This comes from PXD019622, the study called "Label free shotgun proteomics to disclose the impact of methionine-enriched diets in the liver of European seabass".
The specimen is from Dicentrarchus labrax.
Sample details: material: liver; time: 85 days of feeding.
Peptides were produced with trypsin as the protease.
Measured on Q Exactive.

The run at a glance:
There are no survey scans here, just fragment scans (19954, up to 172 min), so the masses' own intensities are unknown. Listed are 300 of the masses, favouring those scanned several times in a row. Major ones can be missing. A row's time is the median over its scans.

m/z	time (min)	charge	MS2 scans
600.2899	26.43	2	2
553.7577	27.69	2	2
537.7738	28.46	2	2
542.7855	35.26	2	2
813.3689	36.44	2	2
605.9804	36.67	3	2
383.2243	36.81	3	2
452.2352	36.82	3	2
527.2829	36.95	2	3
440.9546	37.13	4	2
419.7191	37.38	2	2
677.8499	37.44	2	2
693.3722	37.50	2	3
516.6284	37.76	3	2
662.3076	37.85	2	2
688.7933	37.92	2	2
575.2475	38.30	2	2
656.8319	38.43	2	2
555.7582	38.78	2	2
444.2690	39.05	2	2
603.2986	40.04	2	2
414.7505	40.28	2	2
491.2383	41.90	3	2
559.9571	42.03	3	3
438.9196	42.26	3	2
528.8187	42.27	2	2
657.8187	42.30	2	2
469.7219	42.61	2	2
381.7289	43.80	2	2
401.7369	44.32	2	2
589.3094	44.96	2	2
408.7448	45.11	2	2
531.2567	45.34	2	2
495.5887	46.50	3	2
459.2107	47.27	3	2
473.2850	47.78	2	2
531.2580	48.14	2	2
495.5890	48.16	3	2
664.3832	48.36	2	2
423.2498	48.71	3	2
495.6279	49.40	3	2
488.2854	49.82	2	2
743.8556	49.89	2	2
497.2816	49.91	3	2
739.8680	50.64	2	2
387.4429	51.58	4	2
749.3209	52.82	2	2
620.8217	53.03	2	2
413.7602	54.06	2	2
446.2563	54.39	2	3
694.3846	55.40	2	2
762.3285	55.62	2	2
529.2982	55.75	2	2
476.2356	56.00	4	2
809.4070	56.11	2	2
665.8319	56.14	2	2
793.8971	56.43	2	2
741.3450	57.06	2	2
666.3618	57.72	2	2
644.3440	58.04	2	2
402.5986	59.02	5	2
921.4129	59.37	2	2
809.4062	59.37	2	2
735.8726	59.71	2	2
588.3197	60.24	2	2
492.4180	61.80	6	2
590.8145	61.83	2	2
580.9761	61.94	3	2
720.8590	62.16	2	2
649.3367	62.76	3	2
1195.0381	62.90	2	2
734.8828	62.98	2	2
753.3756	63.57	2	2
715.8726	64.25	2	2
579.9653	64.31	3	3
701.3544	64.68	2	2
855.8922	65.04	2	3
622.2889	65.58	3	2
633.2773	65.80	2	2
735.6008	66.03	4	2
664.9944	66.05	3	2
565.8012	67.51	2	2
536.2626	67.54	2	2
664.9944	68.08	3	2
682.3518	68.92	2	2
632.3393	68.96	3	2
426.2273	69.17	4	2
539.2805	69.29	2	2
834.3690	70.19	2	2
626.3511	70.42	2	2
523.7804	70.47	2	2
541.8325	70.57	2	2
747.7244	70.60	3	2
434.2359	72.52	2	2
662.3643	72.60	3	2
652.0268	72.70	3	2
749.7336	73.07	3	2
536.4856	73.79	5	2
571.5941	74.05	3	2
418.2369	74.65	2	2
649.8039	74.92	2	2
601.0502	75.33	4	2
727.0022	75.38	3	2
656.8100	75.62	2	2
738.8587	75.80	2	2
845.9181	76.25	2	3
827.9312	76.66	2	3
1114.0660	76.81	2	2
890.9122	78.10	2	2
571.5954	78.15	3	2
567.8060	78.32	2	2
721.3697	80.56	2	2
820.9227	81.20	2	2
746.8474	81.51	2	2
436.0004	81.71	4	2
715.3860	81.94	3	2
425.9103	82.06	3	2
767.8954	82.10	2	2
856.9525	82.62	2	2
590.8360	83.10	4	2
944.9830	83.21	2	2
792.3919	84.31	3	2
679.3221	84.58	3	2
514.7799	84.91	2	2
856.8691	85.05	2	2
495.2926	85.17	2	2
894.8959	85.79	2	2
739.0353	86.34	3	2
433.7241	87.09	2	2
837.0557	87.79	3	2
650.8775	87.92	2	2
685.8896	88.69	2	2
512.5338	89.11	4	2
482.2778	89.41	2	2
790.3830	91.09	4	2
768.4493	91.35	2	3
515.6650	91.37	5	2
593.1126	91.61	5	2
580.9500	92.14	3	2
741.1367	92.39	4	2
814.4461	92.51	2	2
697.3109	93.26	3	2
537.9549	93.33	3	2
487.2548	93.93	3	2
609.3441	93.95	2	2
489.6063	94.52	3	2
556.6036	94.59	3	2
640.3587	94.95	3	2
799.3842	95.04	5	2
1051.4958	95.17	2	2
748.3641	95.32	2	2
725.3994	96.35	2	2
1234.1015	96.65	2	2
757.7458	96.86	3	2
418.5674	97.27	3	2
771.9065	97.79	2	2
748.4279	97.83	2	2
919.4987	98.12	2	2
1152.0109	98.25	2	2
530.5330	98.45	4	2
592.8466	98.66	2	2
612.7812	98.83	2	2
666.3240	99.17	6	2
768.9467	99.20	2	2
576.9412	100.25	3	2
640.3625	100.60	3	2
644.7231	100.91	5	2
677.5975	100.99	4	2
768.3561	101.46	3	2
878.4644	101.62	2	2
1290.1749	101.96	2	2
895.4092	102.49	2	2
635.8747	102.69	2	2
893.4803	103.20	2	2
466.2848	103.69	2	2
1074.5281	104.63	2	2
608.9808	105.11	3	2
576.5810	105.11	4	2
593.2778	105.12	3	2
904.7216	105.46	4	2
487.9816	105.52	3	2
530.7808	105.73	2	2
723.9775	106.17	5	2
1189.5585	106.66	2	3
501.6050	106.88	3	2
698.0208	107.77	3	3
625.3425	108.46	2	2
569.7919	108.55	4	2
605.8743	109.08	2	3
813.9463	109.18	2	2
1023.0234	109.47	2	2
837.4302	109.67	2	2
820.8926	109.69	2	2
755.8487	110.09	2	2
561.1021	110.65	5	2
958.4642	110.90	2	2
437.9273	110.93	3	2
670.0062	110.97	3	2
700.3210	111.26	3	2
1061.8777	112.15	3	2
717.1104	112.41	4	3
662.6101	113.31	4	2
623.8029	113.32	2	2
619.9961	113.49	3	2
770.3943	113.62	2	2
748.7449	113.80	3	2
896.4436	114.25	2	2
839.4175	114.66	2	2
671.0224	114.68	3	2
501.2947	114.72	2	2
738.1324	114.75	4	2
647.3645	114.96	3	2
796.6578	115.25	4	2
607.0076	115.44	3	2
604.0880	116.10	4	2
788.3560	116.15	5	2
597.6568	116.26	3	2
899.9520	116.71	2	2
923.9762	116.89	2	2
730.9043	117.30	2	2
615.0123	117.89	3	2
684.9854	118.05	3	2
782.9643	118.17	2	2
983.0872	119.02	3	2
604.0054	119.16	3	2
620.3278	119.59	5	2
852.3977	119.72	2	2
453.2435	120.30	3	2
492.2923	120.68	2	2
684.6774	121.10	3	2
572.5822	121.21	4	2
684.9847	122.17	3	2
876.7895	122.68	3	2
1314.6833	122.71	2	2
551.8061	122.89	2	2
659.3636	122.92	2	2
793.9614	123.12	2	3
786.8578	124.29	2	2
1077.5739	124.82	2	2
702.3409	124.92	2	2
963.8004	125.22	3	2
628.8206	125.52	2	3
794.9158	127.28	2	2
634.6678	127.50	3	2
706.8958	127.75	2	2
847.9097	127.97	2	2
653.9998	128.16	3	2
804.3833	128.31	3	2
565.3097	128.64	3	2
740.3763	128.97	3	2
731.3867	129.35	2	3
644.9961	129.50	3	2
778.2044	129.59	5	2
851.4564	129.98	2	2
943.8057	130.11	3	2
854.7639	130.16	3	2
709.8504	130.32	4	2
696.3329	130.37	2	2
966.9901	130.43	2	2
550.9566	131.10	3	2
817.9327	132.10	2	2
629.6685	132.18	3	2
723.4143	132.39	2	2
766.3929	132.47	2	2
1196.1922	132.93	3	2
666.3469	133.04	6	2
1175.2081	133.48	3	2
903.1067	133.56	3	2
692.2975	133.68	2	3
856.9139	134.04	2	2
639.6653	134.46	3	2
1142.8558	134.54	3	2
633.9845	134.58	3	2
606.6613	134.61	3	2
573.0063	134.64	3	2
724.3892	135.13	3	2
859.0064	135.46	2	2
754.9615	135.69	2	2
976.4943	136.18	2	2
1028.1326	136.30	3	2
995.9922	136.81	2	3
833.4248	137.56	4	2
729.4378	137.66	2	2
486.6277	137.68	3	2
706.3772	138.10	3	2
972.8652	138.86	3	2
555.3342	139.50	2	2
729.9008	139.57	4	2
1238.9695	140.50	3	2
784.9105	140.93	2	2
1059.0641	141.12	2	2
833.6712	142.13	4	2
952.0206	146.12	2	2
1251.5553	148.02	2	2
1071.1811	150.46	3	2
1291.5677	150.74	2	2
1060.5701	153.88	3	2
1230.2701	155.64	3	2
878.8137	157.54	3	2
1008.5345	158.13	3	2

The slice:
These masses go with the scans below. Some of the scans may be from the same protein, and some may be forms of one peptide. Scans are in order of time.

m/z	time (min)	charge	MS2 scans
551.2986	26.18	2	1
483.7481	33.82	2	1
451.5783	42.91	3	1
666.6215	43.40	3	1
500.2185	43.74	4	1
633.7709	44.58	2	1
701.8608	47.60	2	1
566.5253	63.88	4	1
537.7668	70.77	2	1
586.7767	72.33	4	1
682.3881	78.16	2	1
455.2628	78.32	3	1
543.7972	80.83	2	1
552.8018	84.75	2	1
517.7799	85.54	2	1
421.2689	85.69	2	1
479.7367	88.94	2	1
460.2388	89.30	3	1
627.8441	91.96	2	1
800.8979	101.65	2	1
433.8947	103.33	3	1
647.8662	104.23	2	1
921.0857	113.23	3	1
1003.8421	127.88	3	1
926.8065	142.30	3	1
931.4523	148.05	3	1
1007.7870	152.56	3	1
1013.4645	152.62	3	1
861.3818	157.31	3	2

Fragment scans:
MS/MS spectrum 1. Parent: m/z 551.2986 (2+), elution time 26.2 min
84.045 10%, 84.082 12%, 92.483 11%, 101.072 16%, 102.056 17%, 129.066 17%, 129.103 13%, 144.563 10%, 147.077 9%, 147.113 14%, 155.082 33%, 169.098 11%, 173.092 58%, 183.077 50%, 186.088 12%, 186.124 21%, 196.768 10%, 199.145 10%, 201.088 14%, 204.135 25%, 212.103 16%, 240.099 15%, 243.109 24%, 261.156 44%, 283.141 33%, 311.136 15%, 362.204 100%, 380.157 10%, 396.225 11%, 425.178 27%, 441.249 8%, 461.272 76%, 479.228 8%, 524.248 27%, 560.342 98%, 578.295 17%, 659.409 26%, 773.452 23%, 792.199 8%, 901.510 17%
Marked peaks: y1 +K 147.113; y2 +G 204.135; y3 +G 261.156; y4 +T 362.204; y5 +V 461.272; y6 +V 560.342; y7 +V 659.409; y8 +N 773.452; y10 +GA 901.510; b2 +EA 201.088; y1-H2O 129.103; y2-H2O 186.124; b2-H2O 183.077; b3-H2O 240.099; b4-H2O 311.136; b5-H2O 425.178; b6-H2O 524.248; a1 102.056; a2 173.092; internal AG-CO 101.072; internal AG 129.066; internal AN 186.088; internal VV 199.145; internal GAN 243.109; imm. E-H2O 84.045; imm. K-NH3 84.082
Leading candidate: EAGANVVVTGGK (prob. 0.99)
From: T-complex protein 1 subunit theta (cct8, A0A8C4F819)

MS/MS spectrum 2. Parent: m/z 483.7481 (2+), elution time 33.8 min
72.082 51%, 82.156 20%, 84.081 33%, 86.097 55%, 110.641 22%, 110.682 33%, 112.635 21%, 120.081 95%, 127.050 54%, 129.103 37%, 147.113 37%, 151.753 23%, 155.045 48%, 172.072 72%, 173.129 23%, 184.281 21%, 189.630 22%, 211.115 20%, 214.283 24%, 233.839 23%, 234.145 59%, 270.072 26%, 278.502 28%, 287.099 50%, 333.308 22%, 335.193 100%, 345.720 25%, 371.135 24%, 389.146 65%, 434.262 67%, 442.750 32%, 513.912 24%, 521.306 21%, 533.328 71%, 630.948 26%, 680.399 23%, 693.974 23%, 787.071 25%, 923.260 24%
Marked peaks: y1 +K 147.113; y2 +S 234.145; y3 +T 335.193; y4 +V 434.262; y5 +V 533.328; y6 +F 680.399; b2 +GN 172.072; b3 +D 287.099; y1-H2O 129.103; b2-NH3 155.045; b3-NH3 270.072; imm. V 72.082; imm. K-NH3 84.081; imm. F 120.081
Leading candidate: GNDFVVTSK (prob. 0.99)
From: Cytosolic fatty-acid binding proteins domain-containing protein (A0A8C4E9B1)

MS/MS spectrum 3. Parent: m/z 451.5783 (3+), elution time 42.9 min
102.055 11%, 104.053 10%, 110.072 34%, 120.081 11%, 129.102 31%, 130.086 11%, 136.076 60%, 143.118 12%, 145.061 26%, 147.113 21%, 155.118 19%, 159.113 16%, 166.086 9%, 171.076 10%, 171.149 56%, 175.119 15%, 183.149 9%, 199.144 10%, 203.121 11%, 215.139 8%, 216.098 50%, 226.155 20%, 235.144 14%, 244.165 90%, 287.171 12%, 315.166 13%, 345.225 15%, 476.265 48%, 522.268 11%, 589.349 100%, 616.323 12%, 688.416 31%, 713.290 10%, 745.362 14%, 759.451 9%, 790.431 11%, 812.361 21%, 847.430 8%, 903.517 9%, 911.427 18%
Marked peaks: y1 +K 147.113; y2 +P 244.165; b2 +VV 199.144; b8 911.427; y1-H2O 129.102; y1-NH3 130.086; y2-H2O 226.155; b8-CH4SO 847.430; a2 171.149; imm. E 102.055; imm. M 104.053; imm. H 110.072
Leading candidate: VVM[+15.9949]ELHADVVPK (prob. 0.90)
From: Peptidyl-prolyl cis-trans isomerase (ppiaa, A0A8P4GLS2)

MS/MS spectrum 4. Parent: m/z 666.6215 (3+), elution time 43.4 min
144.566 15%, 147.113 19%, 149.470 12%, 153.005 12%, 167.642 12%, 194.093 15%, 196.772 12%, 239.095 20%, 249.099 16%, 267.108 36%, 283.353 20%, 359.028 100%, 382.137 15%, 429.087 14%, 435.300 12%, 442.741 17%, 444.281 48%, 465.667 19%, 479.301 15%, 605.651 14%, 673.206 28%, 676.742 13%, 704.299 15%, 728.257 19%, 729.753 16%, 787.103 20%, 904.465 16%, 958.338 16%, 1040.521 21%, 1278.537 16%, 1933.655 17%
Marked peaks: y1 +K 147.113; y4 +PSI 444.281; y9 1040.521; b2 +HE 267.108; b3 +D 382.137; b5 +MC[+57.0215] 673.206; b8 +PST 958.338; b12 2+ 728.257; b2-H2O 249.099
Leading candidate: HEDMC[+57.0215]PSTHNMDVPSIK (prob. 0.90)
From: Eukaryotic translation initiation factor 5A (A0A8C4F0L8)

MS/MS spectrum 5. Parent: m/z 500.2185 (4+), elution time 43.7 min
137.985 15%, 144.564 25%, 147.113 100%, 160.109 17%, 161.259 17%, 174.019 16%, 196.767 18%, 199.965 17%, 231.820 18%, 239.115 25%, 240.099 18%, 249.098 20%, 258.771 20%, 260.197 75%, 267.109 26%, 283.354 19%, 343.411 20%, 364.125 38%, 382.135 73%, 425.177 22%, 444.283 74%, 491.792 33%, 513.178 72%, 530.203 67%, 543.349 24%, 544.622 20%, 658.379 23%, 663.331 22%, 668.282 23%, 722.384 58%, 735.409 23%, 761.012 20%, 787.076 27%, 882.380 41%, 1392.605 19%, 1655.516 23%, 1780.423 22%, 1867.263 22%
The same neutral mass as scan 4, at another charge and at about the same time. The peaks in common include scan 4's b2, b3, y1 and y4.
Marked peaks: y1 +K 147.113; y2 +I 260.197; y4 +PS 444.283; y5 +V 543.349; y6 +D 658.379; y12 2+ 663.331; b2 +HE 267.109; b3 +D 382.135; b4 +M 513.178; b2-H2O 249.098; b3-H2O 364.125; a2 239.115; internal PSTHNM 668.282
Leading candidate: HEDMC[+57.0215]PSTHNMDVPSIK (prob. 0.99)
From: Eukaryotic translation initiation factor 5A (A0A8C4F0L8)

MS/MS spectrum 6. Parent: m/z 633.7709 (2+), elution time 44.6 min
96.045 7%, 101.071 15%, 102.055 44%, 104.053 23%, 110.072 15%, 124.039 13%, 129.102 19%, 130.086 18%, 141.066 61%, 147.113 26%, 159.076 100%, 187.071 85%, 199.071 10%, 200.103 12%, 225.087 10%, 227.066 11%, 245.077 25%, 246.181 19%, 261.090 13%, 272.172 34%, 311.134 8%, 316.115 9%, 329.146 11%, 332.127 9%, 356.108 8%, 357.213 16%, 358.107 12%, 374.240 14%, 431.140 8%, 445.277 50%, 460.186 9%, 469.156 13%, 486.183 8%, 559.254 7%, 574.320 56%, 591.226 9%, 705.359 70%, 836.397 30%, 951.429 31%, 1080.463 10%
Marked peaks: y1 +K 147.113; y2 +V 246.181; y3 +Q 374.240; y4 +A 445.277; y5 +E 574.320; y6 +M 705.359; y7 +M 836.397; y8 +D 951.429; y9 +E 1080.463; b2 +GE 187.071; b3 +E 316.115; b4 +D 431.140; y1-H2O 129.102; y1-NH3 130.086; y3-NH3 357.213; a2 159.076; internal AQ 200.103; internal ED-H2O 227.066; internal ED 245.077; internal ME 261.090; internal EAQ-H2O 311.134; internal EAQ 329.146; internal MEA 332.127; internal MEAQ 460.186; imm. Q 101.071; imm. E 102.055; imm. M 104.053
Leading candidate: GEEDMMEAQVK (prob. 0.99)
From: T-complex protein 1 subunit theta (cct8, A0A8C4F819)

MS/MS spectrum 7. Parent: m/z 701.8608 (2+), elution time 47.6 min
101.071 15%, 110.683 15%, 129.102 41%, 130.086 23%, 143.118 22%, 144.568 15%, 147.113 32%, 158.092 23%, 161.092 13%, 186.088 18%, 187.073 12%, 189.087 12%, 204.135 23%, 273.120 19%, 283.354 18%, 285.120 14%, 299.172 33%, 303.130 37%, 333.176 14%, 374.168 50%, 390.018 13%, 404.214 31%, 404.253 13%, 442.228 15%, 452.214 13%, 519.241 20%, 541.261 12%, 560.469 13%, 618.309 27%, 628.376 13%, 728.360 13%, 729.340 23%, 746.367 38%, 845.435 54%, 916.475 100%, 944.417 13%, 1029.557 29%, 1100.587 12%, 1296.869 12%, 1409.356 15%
Marked peaks: y1 +K 147.113; y2 +G 204.135; y3 +E 333.176; y4 +A 404.214; y5 +D 519.241; y6 +V 618.309; y7 +Q 746.367; y8 +V 845.435; y9 +A 916.475; y10 +L 1029.557; y11 +A 1100.587; b2 +TS 189.087; b3 +N 303.130; b4 +A 374.168; y1-H2O 129.102; y1-NH3 130.086; y7-H2O 728.360; y7-NH3 729.340; b3-H2O 285.120; b6-NH3 541.261; a2 161.092; internal NA-CO 158.092; internal NA 186.088; internal DA 187.073; internal SNA 273.120; internal NAL 299.172; internal VQVD 442.228; imm. Q 101.071
Leading candidate: TSNALAVQVDAEGK (prob. 0.99)
From: SNW domain-containing protein 1 (snw1, A0A8C4HMX1)

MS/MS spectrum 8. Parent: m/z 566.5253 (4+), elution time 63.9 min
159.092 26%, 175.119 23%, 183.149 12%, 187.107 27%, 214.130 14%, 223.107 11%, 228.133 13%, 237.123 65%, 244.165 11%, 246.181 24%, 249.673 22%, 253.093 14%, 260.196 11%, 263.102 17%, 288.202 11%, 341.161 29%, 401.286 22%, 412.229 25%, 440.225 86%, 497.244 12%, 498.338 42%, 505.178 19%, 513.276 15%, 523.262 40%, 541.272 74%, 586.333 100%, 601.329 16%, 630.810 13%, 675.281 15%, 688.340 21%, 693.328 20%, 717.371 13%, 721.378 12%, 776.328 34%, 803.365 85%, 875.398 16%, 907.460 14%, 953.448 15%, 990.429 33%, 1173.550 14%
Marked peaks: y2 +VK 246.181; y5 +PGW 586.333; y8 +DHD 953.448; y11 2+ +GLH 630.810; b2 +RG 214.130; b4 +PE 440.225; b5 +T 541.272; b6 +F 688.340; b7 +D 803.365; b5-H2O 523.262; a4 412.229; a5 513.276; internal HD 253.093; internal FD 263.102; internal PGW 341.161; internal HDHD 505.178; imm. W 159.092
Leading candidate: RGPETFDVTGLHDHDPGWVK (prob. 0.90)
From: Chitinase domain-containing protein 1 (chid1, A0A8C4EY49)

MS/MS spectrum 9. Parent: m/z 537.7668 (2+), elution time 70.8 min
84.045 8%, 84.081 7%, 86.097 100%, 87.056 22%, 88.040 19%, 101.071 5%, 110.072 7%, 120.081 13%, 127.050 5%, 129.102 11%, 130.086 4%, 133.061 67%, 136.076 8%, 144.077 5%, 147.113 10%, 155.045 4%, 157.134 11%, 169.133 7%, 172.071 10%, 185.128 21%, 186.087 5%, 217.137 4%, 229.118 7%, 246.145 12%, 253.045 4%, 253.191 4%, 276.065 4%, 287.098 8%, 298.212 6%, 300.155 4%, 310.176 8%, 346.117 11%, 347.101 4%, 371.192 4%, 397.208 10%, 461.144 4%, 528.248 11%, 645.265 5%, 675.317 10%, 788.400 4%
Marked peaks: y1 +N 133.061; y2 +L 246.145; b2 +IA 185.128; b3 +I 298.212; y2-NH3 229.118; a2 157.134; internal GQ 186.087; internal DC[+57.0215] 276.065; internal IAD 300.155; internal C[+57.0215]GQ 346.117; internal ADC[+57.0215] 347.101; internal AIAD 371.192; internal DC[+57.0215]GQ 461.144; imm. Q-NH3 84.045; imm. L/I 86.097; imm. N 87.056; imm. D 88.040; imm. Q 101.071
Leading candidate: IAIADC[+57.0215]GQLN (prob. 0.90)
From: Peptidyl-prolyl cis-trans isomerase (ppiaa, A0A8P4GLS2)

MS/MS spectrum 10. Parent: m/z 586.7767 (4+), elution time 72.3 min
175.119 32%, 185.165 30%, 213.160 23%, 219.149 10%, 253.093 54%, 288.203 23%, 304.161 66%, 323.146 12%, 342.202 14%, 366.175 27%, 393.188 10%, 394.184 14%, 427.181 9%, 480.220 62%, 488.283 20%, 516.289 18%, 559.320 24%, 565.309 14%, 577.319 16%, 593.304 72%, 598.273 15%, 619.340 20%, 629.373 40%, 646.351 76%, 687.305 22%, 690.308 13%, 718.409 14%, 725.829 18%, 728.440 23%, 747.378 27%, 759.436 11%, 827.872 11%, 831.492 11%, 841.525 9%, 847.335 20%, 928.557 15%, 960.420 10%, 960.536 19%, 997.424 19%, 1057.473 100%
Marked peaks: y1 +R 175.119; y2 +E 304.161; y6 687.305; y7 +C[+57.0215] 847.335; y8 +L 960.420; y9 +P 1057.473; y12 2+ +GQH 690.308; y13 2+ +A 725.829; y15 2+ +GF 827.872; b2 +DH 253.093; b3 +I 366.175; b4 +N 480.220; b5 +L 593.304; b7 +PG 747.378; a5 565.309; internal GQH 323.146; internal AGQH 394.184
Leading candidate: DHINLPGFAGQHPLC[+57.0215]GPNDER (prob. 0.99)
From: Purine nucleoside phosphorylase (pnp4b, A0A8P4GNP7)
Likely co-fragmented peptide: VLELVSVTANK (2+), giving b2 213.160; b3 342.202; y6 619.340; y7 718.409; y8 831.492; y9 960.536

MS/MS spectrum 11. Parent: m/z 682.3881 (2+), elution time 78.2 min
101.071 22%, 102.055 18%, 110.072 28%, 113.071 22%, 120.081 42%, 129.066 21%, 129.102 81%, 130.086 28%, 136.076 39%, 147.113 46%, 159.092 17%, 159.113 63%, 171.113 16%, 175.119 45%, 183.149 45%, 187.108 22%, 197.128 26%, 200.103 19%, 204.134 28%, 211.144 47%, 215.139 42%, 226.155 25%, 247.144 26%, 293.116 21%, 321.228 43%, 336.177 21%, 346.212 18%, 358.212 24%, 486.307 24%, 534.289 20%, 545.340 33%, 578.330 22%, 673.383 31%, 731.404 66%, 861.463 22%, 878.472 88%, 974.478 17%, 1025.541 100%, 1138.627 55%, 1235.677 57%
Marked peaks: y1 +R 175.119; y5 545.340; y7 +GE 731.404; y8 +F 878.472; y9 +F 1025.541; y10 +L 1138.627; y11 +P 1235.677; b2 +KP 226.155; b4 +LF 486.307; b3-H2O 321.228; prec-H2O 2+ 673.383; internal PL-CO 183.149; internal PL 211.144; internal PLF 358.212; imm. E 102.055; imm. F 120.081
Leading candidate: KPLFFGEGTVLR (prob. 0.99)
From: 5'-nucleotidase, cytosolic IIb (nt5c2b, A0A8C4IGP8)

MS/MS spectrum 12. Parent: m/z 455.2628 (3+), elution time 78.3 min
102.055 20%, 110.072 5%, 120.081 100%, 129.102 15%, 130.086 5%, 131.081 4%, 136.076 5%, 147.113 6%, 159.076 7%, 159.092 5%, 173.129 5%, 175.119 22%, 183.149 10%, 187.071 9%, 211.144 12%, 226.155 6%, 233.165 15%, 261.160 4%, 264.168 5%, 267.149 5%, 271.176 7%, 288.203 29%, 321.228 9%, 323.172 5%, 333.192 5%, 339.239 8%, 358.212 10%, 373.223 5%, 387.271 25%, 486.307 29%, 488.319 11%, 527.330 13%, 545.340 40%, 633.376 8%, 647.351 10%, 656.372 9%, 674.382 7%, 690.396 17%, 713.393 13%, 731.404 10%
Same neutral mass as scan 11, in a different charge state and at about the same time. Shared peaks include that scan's b2, b4, y1, y5 and y7.
Marked peaks: y1 +R 175.119; y2 +L 288.203; y3 +V 387.271; y4 +T 488.319; y5 +G 545.340; y6 +E 674.382; y7 +G 731.404; b2 +KP 226.155; b3 +L 339.239; b4 +F 486.307; b5 +F 633.376; b6 +G 690.396; y2-NH3 271.176; y5-H2O 527.330; y5-H2O 2+ 264.168; y6-H2O 656.372; y7-H2O 713.393; b3-H2O 321.228; internal GT-CO 131.081; internal GT 159.076; internal PL-CO 183.149; internal GE 187.071; internal PL 211.144; internal LF-CO 233.165; internal LF 261.160; internal PLF 358.212; imm. E 102.055; imm. F 120.081
Leading candidate: KPLFFGEGTVLR (prob. 0.99)
From: 5'-nucleotidase, cytosolic IIb (nt5c2b, A0A8C4IGP8)

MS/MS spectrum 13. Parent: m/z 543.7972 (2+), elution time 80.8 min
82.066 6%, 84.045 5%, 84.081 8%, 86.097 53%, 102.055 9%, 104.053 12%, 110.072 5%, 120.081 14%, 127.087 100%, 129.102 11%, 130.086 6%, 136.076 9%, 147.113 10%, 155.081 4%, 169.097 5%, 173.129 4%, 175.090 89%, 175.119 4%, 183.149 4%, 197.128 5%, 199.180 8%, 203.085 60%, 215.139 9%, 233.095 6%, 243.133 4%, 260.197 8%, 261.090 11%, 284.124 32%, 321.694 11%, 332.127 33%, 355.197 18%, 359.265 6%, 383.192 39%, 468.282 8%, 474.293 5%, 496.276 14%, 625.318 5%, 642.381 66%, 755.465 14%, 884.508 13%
Marked peaks: y1 +K 147.113; y2 +I 260.197; y3 +V 359.265; y4 +D 474.293; y6 +PA 642.381; y6 2+ 321.694; y7 +L 755.465; y8 +E 884.508; b2 +AM 203.085; b3 +E 332.127; y1-H2O 129.102; y1-NH3 130.086; a2 175.090; internal PA 169.097; internal EL-CO 215.139; internal ME-CO 233.095; internal EL 243.133; internal ME 261.090; internal PAD 284.124; internal PADV 383.192; internal PADVI 496.276; imm. E-H2O 84.045; imm. K-NH3 84.081; imm. L/I 86.097; imm. E 102.055; imm. M 104.053
Leading candidate: AMELPADVIK (prob. 0.99)
From: Cytosolic fatty-acid binding proteins domain-containing protein (A0A8C4E9B1)

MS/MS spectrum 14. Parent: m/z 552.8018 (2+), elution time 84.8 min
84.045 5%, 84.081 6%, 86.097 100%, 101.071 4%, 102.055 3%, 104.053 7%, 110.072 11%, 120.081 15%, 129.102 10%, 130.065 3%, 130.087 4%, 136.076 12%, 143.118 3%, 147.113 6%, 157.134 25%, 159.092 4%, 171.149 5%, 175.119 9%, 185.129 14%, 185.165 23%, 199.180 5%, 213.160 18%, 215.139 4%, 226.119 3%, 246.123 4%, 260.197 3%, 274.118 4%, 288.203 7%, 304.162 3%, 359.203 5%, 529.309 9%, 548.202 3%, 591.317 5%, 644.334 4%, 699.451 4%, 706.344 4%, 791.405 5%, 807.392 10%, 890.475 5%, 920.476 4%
Marked peaks: y1 +K 147.113; y2 +I 260.197; y5 +AME 591.317; y6 +D 706.344; y7 +T 807.392; y8 +I 920.476; b2 +AL 185.129; y1-H2O 129.102; y1-NH3 130.087; a2 157.134; internal IT 215.139; imm. E-H2O 84.045; imm. K-NH3 84.081; imm. L/I 86.097; imm. E 102.055; imm. M 104.053
Leading candidate: ALITDAMEIK (prob. 0.99)
From: non-specific serine/threonine protein kinase (LOC127371570, A0A8C4DQ38)

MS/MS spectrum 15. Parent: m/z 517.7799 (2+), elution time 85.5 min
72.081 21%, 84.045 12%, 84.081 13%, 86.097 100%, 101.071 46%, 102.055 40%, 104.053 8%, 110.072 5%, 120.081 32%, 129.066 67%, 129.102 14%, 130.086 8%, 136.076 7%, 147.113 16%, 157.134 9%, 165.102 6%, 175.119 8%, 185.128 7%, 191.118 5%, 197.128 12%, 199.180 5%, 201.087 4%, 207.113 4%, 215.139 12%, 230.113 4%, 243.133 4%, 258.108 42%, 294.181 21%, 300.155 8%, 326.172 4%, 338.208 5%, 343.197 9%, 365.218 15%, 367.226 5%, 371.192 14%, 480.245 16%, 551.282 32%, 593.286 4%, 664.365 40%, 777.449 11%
Marked peaks: y1 +K 147.113; y2 +F 294.181; y3 +A 365.218; y4 +D 480.245; y5 +A 551.282; y6 +L 664.365; y7 +I 777.449; b2 +GA 129.066; b3 +E 258.108; b4 +I 371.192; y1-H2O 129.102; y1-NH3 130.086; a2 101.071; a3 230.113; a4 343.197; internal LA-CO 157.134; internal LA 185.128; internal AE 201.087; internal EI-CO 215.139; internal EI 243.133; internal LAD 300.155; imm. E-H2O 84.045; imm. K-NH3 84.081; imm. L/I 86.097; imm. E 102.055; imm. F 120.081
Leading candidate: GAEILADAFK (prob. 0.99)
From: Dimethylarginine dimethylaminohydrolase 1 (ddah1, A0A8C4HNV5)

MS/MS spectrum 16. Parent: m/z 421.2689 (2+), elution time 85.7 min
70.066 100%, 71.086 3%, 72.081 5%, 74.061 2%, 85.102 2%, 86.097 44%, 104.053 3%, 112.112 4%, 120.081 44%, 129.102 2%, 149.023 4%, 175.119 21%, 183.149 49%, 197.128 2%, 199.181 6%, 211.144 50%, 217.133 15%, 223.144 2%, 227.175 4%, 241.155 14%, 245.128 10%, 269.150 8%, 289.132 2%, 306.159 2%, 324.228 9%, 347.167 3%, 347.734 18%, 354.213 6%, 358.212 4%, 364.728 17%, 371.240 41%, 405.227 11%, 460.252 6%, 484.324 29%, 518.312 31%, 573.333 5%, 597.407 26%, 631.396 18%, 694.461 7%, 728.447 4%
Marked peaks: y1 +R 175.119; y2 +M 306.159; y3 +V 405.227; y4 +L 518.312; y5 +L 631.396; y6 +P 728.447; y6 2+ 364.728; b2 +LP 211.144; b3 +L 324.228; y2-NH3 289.132; a2 183.149; internal LL-CO 199.181; internal LL 227.175; imm. P 70.066; imm. V 72.081; imm. L/I 86.097; imm. M 104.053
Leading candidate: LPLLVMR (prob. 0.98)
From: Alkylglycerol monooxygenase (agmo, A0A8C4DGK2)
Likely co-fragmented peptide: FPLIPVR (2+), giving b2 245.128; b3 358.212; y3 371.240; y4 484.324; y5 597.407; y6 694.461

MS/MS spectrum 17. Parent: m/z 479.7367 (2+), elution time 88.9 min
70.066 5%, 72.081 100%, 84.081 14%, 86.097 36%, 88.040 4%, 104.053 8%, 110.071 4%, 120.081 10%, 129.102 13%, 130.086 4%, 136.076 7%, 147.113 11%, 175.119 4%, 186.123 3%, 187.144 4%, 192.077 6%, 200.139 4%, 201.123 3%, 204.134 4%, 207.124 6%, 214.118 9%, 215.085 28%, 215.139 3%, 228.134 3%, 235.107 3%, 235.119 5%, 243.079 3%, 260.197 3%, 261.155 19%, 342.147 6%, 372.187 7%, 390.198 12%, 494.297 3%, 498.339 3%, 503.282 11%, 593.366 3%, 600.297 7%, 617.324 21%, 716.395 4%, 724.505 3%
Marked peaks: y1 +K 147.113; y2 +G 204.134; y3 +G 261.155; y4 +E 390.198; y5 +L 503.282; y6 +N 617.324; y7 +V 716.395; b2 +C[+39.9949]V 243.079; b3 +V 342.147; y1-H2O 129.102; y1-NH3 130.086; y2-H2O 186.123; y4-H2O 372.187; y6-NH3 600.297; a2 215.085; internal NL-CO 200.139; internal VN 214.118; internal NL 228.134; imm. V 72.081; imm. K-NH3 84.081; imm. L/I 86.097
Leading candidate: C[+39.9949]VVNLEGGK (prob. 0.75)
From: Cytosolic fatty-acid binding proteins domain-containing protein (A0A8C4E9B1), if the peptide is right

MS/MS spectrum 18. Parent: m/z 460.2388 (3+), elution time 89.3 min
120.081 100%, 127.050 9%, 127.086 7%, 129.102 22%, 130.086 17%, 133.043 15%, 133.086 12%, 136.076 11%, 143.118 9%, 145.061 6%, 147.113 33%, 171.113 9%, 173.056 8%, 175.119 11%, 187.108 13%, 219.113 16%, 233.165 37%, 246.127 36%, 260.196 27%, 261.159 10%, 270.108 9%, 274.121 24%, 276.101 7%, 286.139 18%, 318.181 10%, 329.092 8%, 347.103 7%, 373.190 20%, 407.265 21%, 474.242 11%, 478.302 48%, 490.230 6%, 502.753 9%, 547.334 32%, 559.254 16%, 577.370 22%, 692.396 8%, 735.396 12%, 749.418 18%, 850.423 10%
Marked peaks: y1 +K 147.113; y2 +I 260.196; y3 +F 407.265; y4 +A 478.302; y5 +V 577.370; y6 +D 692.396; y7 +G 749.418; b2 +C[+57.0215]L 274.121; b3 +V 373.190; b5 +EG 559.254; y1-H2O 129.102; y1-NH3 130.086; a1 133.043; a2 246.127; internal VA-CO 143.118; internal GD-CO 145.061; internal VA 171.113; internal GD 173.056; internal AF 219.113; internal FI-CO 233.165; internal FI 261.159; internal VEG 286.139; internal VAF 318.181; imm. F 120.081
Leading candidate: C[+57.0215]LVEGAGDVAFIK (prob. 0.99)
From: Serotransferrin (C3TVB1)

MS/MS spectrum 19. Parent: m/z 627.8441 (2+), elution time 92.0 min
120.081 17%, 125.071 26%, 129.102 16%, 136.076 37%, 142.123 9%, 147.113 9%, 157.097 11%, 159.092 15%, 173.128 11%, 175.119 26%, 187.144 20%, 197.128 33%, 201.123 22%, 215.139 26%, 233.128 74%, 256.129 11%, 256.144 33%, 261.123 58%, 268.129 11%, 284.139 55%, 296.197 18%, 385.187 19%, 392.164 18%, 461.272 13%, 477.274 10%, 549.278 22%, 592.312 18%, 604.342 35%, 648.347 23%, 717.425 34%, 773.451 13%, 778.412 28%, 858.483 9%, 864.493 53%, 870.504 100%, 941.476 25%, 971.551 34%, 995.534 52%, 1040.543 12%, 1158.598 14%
Marked peaks: y1 +K 147.113; y5 461.272; y6 +M 592.312; y8 +SV 778.412; y9 +Y 941.476; y10 +V 1040.543; b2 +IT 215.139; b4 +VY 477.274; y1-H2O 129.102; b2-H2O 197.128; b3-H2O 296.197; a2 187.144; imm. Y 136.076
Leading candidate: ITVYSVMGGSLK (prob. 0.99)
From: Protein transport protein Sec31A (SEC31A, E6ZHJ5)
Likely co-fragmented peptide: PYMFISTQIR (2+), giving y1 175.119; b2 261.123; b3 392.164; y5 604.342; y6 717.425; y7 864.493; y8 995.534; y9 1158.598

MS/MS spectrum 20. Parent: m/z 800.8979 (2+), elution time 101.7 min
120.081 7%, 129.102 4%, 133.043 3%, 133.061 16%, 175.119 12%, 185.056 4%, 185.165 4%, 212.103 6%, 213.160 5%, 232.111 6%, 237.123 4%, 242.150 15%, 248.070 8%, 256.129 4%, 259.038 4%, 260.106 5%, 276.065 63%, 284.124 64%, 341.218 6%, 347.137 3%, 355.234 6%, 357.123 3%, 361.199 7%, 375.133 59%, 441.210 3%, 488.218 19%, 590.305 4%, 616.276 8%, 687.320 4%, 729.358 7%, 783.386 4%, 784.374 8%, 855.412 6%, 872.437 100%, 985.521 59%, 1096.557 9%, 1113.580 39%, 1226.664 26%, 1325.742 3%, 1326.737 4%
Marked peaks: y1 +R 175.119; y2 +W 361.199; y4 +TQ 590.305; y7 +APN 872.437; y8 +L 985.521; y9 +Q 1113.580; y10 +L 1226.664; y11 +V 1325.742; b2 +DC[+57.0215] 276.065; b3 +V 375.133; b4 +L 488.218; b5 +Q 616.276; b6 +L 729.358; y5-NH3 687.320; y6-NH3 784.374; y7-NH3 855.412; y9-NH3 1096.557; b3-H2O 357.123; a2 248.070; a3 347.137; internal VL-CO 185.165; internal PN 212.103; internal VL 213.160; internal C[+57.0215]V-CO 232.111; internal LQ 242.150; internal C[+57.0215]V 260.106; internal VLQ 341.218; internal LQL 355.234; internal PNTQ 441.210; imm. C(cam) 133.043; y11 isotope 1326.737
Leading candidate: DC[+57.0215]VLQLAPNTQWR (prob. 0.99)
From: Chitinase domain-containing protein 1 (chid1, A0A8C4EY49)

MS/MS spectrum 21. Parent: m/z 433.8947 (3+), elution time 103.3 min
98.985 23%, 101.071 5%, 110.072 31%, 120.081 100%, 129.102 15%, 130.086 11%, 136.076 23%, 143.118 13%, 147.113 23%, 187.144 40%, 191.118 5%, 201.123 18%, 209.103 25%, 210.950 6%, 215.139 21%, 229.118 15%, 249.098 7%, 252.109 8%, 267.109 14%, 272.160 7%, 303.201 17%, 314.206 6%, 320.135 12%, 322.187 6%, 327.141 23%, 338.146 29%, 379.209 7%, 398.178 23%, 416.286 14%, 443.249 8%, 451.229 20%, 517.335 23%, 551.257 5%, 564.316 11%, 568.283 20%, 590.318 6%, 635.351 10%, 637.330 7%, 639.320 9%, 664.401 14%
Marked peaks: y3 +HNG 327.141; y4 +A 398.178; y6 +GL 568.283; y7 +A 639.320; b2 +TL 215.139; b3 +V 314.206; b4 +E 443.249; b5 +F 590.318; y6-NH3 551.257; a2 187.144; internal VE-CO 201.123; internal AH 209.103; internal VE 229.118; internal HN 252.109; internal LAH 322.187; internal GLAH 379.209; imm. H 110.072; imm. F 120.081
Leading candidate: TLVEFAAGLAHNG (prob. 0.99)
From: Cytosol aminopeptidase (lap3, A0A8P4GE50)

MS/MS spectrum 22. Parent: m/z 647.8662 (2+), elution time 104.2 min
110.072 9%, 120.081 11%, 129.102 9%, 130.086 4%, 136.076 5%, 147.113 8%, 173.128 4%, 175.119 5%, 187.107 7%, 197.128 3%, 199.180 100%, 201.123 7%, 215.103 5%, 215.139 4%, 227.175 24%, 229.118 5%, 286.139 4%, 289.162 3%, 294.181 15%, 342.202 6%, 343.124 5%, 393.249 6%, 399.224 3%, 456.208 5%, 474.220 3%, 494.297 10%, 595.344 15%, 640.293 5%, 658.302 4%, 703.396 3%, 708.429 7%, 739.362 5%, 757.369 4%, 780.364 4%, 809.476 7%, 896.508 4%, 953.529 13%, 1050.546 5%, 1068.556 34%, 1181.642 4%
Marked peaks: y1 +K 147.113; y2 +F 294.181; y3 +V 393.249; y4 +T 494.297; y5 +T 595.344; y6 +I 708.429; y7 +T 809.476; y8 +S 896.508; y9 +G 953.529; y10 +D 1068.556; y11 +L 1181.642; b2 +LL 227.175; b3 +D 342.202; b4 +G 399.224; y1-H2O 129.102; y1-NH3 130.086; y10-H2O 1050.546; a2 199.180; internal TV-CO 173.128; internal TI-H2O 197.128; internal TV 201.123; internal TI 215.139; internal LD 229.118; internal LDG 286.139; imm. F 120.081
Leading candidate: LLDGSTITTVFK (prob. 0.99)
From: UBX domain protein 1 (ubxn1, A0A8C4ETL0)

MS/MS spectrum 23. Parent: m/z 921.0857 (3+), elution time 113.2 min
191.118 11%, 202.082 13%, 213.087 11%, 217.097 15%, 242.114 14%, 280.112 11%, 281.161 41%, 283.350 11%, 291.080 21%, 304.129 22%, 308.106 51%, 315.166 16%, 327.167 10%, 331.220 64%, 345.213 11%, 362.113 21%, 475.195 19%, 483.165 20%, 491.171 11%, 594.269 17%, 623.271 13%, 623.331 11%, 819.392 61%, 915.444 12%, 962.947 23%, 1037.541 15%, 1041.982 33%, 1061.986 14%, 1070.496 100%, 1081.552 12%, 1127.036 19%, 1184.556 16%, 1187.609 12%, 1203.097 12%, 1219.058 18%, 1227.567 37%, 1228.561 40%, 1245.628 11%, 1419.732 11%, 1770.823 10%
Marked peaks: y2 +RR 331.220; y10 2+ 623.331; y13 2+ +TMC[+57.0215] 819.392; y16 2+ +TAD 962.947; y18 2+ +GT 1041.982; y19 2+ +G 1070.496; y20 2+ +L 1127.036; y22 2+ +SN 1227.567; b2 +FC[+57.0215] 308.106; y19-NH3 2+ 1061.986; y22-NH3 2+ 1219.058; b4-H2O 491.171; a2 280.112; internal SN 202.082; internal SNL 315.166; internal C[+57.0215]SN 362.113; internal C[+57.0215]SNL 475.195
Leading candidate: FC[+57.0215]SNLGGTTADTMC[+57.0215]PILEFEADRR (prob. 0.90)
From: V-type proton ATPase subunit (LOC127351305, A0A8C4HLS7)

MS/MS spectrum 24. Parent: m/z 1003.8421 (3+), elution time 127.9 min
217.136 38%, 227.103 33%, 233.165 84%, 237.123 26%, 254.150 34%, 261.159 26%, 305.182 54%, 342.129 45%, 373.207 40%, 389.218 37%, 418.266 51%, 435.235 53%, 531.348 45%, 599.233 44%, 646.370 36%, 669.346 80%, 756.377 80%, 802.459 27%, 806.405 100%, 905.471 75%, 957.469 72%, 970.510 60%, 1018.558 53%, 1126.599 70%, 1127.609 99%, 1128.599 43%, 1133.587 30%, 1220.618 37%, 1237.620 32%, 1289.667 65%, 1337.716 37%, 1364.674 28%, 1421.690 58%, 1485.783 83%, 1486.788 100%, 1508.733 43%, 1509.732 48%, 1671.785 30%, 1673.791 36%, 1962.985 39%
Marked peaks: y3 +GTK 305.182; y4 +L 418.266; y5 +L 531.348; y6 +D 646.370; y7 +C[+57.0215] 806.405; y8 +V 905.471; y9 +I 1018.558; y10 +D 1133.587; y11 +S 1220.618; y13 +GS 1364.674; y14 +G 1421.690; y15 +S 1508.733; y16 +Y 1671.785; b13 1337.716; b3-H2O 254.150; y15 isotope 1509.732
Leading candidate: IGTYTGPLQHGIVYSGGSSDIVC[+57.0215]DLLGTK as its M+1 isotope (prob. 0.90)
From: a variant or close relative of 5'-nucleotidase, cytosolic IIb (nt5c2b, A0A8C4IGP8)

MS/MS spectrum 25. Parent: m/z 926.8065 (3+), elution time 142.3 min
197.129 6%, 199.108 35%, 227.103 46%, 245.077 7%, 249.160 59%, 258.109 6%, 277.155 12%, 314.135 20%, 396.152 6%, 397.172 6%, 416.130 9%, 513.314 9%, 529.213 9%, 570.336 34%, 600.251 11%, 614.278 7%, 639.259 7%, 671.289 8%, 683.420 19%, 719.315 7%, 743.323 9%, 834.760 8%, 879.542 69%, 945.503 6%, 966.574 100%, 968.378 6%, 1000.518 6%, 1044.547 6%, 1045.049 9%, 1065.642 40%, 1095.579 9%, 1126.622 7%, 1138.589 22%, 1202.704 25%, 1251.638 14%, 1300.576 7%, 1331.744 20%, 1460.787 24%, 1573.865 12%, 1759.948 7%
Marked peaks: y4 513.314; y5 +G 570.336; y6 +L 683.420; y8 +PV 879.542; y9 +S 966.574; y10 +V 1065.642; y11 +H 1202.704; y12 +E 1331.744; y13 +E 1460.787; y14 +I 1573.865; y15 +W 1759.948; y18 2+ +AQE 1044.547; y20 2+ +ST 1138.589; y22 2+ +PE 1251.638; y22 3+ 834.760; b2 +LY 277.155; y17-NH3 2+ 1000.518; a2 249.160; internal PV 197.129; internal PE-CO 199.108; internal PE 227.103; internal QE 258.109; internal PES 314.135; internal EEH 396.152; internal PESTAQ 614.278; y18 2+ isotope 1045.049
Leading candidate: LYPESTAQEWIEEHVSPVLGPLQR (prob. 0.99)
From: beta-N-acetylhexosaminidase (A0A8C4DY28)

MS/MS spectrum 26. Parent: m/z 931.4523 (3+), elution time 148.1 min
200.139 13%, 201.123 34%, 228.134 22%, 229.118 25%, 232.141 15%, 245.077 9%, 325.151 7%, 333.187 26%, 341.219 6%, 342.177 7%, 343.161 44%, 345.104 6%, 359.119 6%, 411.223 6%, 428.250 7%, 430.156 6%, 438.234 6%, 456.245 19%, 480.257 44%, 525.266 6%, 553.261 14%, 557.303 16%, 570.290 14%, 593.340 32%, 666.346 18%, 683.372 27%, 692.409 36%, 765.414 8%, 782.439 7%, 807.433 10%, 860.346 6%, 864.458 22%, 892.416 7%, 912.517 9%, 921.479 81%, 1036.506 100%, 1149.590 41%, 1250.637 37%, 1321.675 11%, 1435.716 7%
Marked peaks: y2 +GR 232.141; y3 +T 333.187; y4 +F 480.257; y5 +L 593.340; y6 +V 692.409; y7 +D 807.433; y8 +G 864.458; y9 +G 921.479; y10 +D 1036.506; y11 +L 1149.590; y12 +T 1250.637; y13 +A 1321.675; y14 +N 1435.716; b2 +DL 229.118; b3 +N 343.161; b4 +L 456.245; b5 +N 570.290; b6 +I 683.372; b7 +V 782.439; b3-H2O 325.151; b4-H2O 438.234; b5-NH3 553.261; b6-NH3 666.346; b7-NH3 765.414; a2 201.123; a4 428.250; internal LN-CO 200.139; internal LN 228.134; internal DE 245.077; internal LNL 341.219; internal NLN 342.177; internal DGGD 345.104; internal DEN 359.119; internal ADEN 430.156
Leading candidate: DLNLNIVEMADENATLDGGDVLFTGR (prob. 0.99)
From: Dimethylarginine dimethylaminohydrolase 1 (ddah1, A0A8C4HNV5)

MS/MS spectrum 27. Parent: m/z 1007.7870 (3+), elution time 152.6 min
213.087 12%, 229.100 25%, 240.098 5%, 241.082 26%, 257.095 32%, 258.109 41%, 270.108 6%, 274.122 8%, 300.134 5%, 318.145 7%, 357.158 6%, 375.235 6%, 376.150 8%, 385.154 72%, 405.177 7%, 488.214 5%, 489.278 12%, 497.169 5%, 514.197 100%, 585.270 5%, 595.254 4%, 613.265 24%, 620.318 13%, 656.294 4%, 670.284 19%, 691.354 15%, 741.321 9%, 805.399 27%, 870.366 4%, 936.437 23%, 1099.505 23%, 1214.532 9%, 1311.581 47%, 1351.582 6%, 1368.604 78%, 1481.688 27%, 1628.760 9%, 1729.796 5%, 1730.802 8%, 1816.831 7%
Marked peaks: y3 +SLR 375.235; y4 +N 489.278; y5 +M 620.318; y6 +A 691.354; y7 +N 805.399; y8 +M 936.437; y9 +Y 1099.505; y10 +D 1214.532; y11 +P 1311.581; y11 2+ 656.294; y12 +G 1368.604; y13 +L 1481.688; y14 +F 1628.760; y15 +T 1729.796; y16 +S 1816.831; b2 +C[+39.9949]L 257.095; b3 +Q 385.154; b4 +E 514.197; b5 +V 613.265; b6 +G 670.284; b7 +A 741.321; b8 +E 870.366; y12-NH3 1351.582; b4-NH3 497.169; b5-H2O 595.254; a2 229.100; a3 357.158; a5 585.270; internal PD 213.087; internal QE-H2O 240.098; internal QE 258.109; internal GPD 270.108; internal PDY 376.150; y15 isotope 1730.802
Leading candidate: C[+39.9949]LQEVGAETSFSTFLGPDYMNAMNSLR (prob. 0.75)
From: Serotransferrin (C3TVB1), if the peptide is right

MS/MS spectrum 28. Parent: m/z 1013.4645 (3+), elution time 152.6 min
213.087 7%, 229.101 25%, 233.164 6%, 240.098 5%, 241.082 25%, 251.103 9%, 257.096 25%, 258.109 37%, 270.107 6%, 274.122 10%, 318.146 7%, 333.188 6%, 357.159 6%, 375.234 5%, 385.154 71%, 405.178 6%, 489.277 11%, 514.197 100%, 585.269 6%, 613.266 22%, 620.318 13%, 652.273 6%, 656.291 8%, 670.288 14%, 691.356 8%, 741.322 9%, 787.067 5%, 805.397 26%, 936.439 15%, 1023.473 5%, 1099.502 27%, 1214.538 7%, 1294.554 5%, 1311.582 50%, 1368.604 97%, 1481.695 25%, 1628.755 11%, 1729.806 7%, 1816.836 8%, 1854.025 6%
Marked peaks: y3 +SLR 375.234; y4 +N 489.277; y5 +M 620.318; y6 +A 691.356; y7 +N 805.397; y8 +M 936.439; y9 +Y 1099.502; y10 +D 1214.538; y11 +P 1311.582; y11 2+ 656.291; y12 +G 1368.604; y13 +L 1481.695; y14 +F 1628.755; y15 +T 1729.806; y16 +S 1816.836; b2 +C[+57.0215]L 274.122; y11-NH3 1294.554; b3-NH3 385.154; b4-NH3 514.197; b5-NH3 613.266; b6-NH3 670.288; b7-NH3 741.322; internal PD 213.087; internal QE-H2O 240.098; internal QE 258.109; internal GPD 270.107
Leading candidate: C[+57.0215]LQEVGAETSFSTFLGPDYMNAMNSLR (prob. 0.99)
From: Serotransferrin (C3TVB1)

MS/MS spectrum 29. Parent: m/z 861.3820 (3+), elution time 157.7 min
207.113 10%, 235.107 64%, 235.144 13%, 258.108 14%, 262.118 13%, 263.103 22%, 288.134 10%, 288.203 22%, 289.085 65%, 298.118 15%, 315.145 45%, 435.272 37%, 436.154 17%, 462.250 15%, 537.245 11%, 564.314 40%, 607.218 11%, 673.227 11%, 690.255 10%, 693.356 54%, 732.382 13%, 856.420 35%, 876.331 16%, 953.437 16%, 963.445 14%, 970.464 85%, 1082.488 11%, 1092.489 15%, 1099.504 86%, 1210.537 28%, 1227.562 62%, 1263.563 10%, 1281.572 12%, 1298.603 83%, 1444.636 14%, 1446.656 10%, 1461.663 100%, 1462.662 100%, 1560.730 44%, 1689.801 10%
Marked peaks: y2 +LR 288.203; y3 +F 435.272; y4 +E 564.314; y5 +E 693.356; y6 +Y 856.420; y7 +N 970.464; y8 +E 1099.504; y9 +Q 1227.562; y10 +A 1298.603; y11 +Y 1461.663; y12 +V 1560.730; b2 +[+42.0106]-MD 289.085; b3 +F 436.154; b5 +NG 607.218; y7-NH3 953.437; y8-NH3 1082.488; y9-NH3 1210.537; y10-NH3 1281.572; y11-NH3 1444.636; b6-H2O 690.255; b7-H2O 876.331; internal YA-CO 207.113; internal YA 235.107; internal QE 258.108; internal FN 262.118; internal DF 263.103; internal TW 288.134; internal WQ 315.145; y11 isotope 1462.662
Leading candidate: [+42.0106]-MDFNGTWQVYAQENYEEFLR (prob. 0.99)
From: Cytosolic fatty-acid binding proteins domain-containing protein (A0A8C4E9B1)

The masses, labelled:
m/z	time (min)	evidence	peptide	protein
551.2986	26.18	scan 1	EAGANVVVTGGK	cct8
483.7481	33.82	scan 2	GNDFVVTSK	Cytosolic fatty-acid binding proteins domain-containing protein (A0A8C4E9B1)
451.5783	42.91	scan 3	VVM[+15.9949]ELHADVVPK	ppiaa
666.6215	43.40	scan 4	HEDMC[+57.0215]PSTHNMDVPSIK	Eukaryotic translation initiation factor 5A (A0A8C4F0L8)
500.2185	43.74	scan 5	HEDMC[+57.0215]PSTHNMDVPSIK	Eukaryotic translation initiation factor 5A (A0A8C4F0L8)
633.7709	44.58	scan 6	GEEDMMEAQVK	cct8
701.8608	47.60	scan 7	TSNALAVQVDAEGK	snw1
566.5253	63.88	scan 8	RGPETFDVTGLHDHDPGWVK	chid1
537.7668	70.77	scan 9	IAIADC[+57.0215]GQLN	ppiaa
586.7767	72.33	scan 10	DHINLPGFAGQHPLC[+57.0215]GPNDER	pnp4b
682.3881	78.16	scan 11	KPLFFGEGTVLR	nt5c2b
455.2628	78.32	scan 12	KPLFFGEGTVLR	nt5c2b
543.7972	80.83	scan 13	AMELPADVIK	Cytosolic fatty-acid binding proteins domain-containing protein (A0A8C4E9B1)
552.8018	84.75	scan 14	ALITDAMEIK	non-specific serine/threonine protein kinase (A0A8C4DQ38)
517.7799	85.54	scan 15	GAEILADAFK	ddah1
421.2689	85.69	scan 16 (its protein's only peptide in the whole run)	LPLLVMR	agmo (rests on one peptide)
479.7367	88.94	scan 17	C[+39.9949]VVNLEGGK (uncertain)	Cytosolic fatty-acid binding proteins domain-containing protein (A0A8C4E9B1), if the peptide is right
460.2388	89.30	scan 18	C[+57.0215]LVEGAGDVAFIK	Serotransferrin (C3TVB1)
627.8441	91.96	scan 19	ITVYSVMGGSLK	SEC31A
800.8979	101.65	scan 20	DC[+57.0215]VLQLAPNTQWR	chid1
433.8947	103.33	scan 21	TLVEFAAGLAHNG	lap3
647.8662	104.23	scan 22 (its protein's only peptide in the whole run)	LLDGSTITTVFK	ubxn1 (rests on one peptide)
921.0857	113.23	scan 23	FC[+57.0215]SNLGGTTADTMC[+57.0215]PILEFEADRR	V-type proton ATPase subunit (A0A8C4HLS7)
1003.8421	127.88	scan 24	IGTYTGPLQHGIVYSGGSSDIVC[+57.0215]DLLGTK as its M+1 isotope	a variant or close relative of nt5c2b
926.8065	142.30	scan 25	LYPESTAQEWIEEHVSPVLGPLQR	beta-N-acetylhexosaminidase (A0A8C4DY28)
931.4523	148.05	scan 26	DLNLNIVEMADENATLDGGDVLFTGR	ddah1
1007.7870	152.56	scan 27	C[+39.9949]LQEVGAETSFSTFLGPDYMNAMNSLR (uncertain)	Serotransferrin (C3TVB1), if the peptide is right
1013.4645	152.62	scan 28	C[+57.0215]LQEVGAETSFSTFLGPDYMNAMNSLR	Serotransferrin (C3TVB1)
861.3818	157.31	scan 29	[+42.0106]-MDFNGTWQVYAQENYEEFLR	Cytosolic fatty-acid binding proteins domain-containing protein (A0A8C4E9B1)

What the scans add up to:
- Scans 1 and 6: 2 peptides of T-complex protein 1 subunit theta (cct8, A0A8C4F819). These scans cover residues 317-327 and 331-342 of its 592 residues.
- Scans 2, 13 and 29: 3 peptides of Cytosolic fatty-acid binding proteins domain-containing protein (A0A8C4E9B1). These scans cover residues 35-64 and 79-87 of its 189 residues. Scan 17 may belong here too.
- Scans 3 and 9: 2 peptides of Peptidyl-prolyl cis-trans isomerase (ppiaa, A0A8P4GLS2). These scans cover residues 20-31 and 156-165 of its 165 residues.
- Scans 8 and 20: 2 peptides of Chitinase domain-containing protein 1 (chid1, A0A8C4EY49). These scans cover residues 112-131 and 275-287 of its 386 residues.
- Scans 11, 12 and 24: 2 peptides of 5'-nucleotidase, cytosolic IIb (nt5c2b, A0A8C4IGP8) or of its close relatives.
- Scans 15 and 26: 2 peptides of Dimethylarginine dimethylaminohydrolase 1 (ddah1, A0A8C4HNV5). These scans cover residues 108-133 and 147-156 of its 282 residues.
- Scans 18 and 28: 2 peptides of Serotransferrin (C3TVB1). These scans cover residues 530-542 and 643-669 of its 691 residues. Scan 27 may belong here too.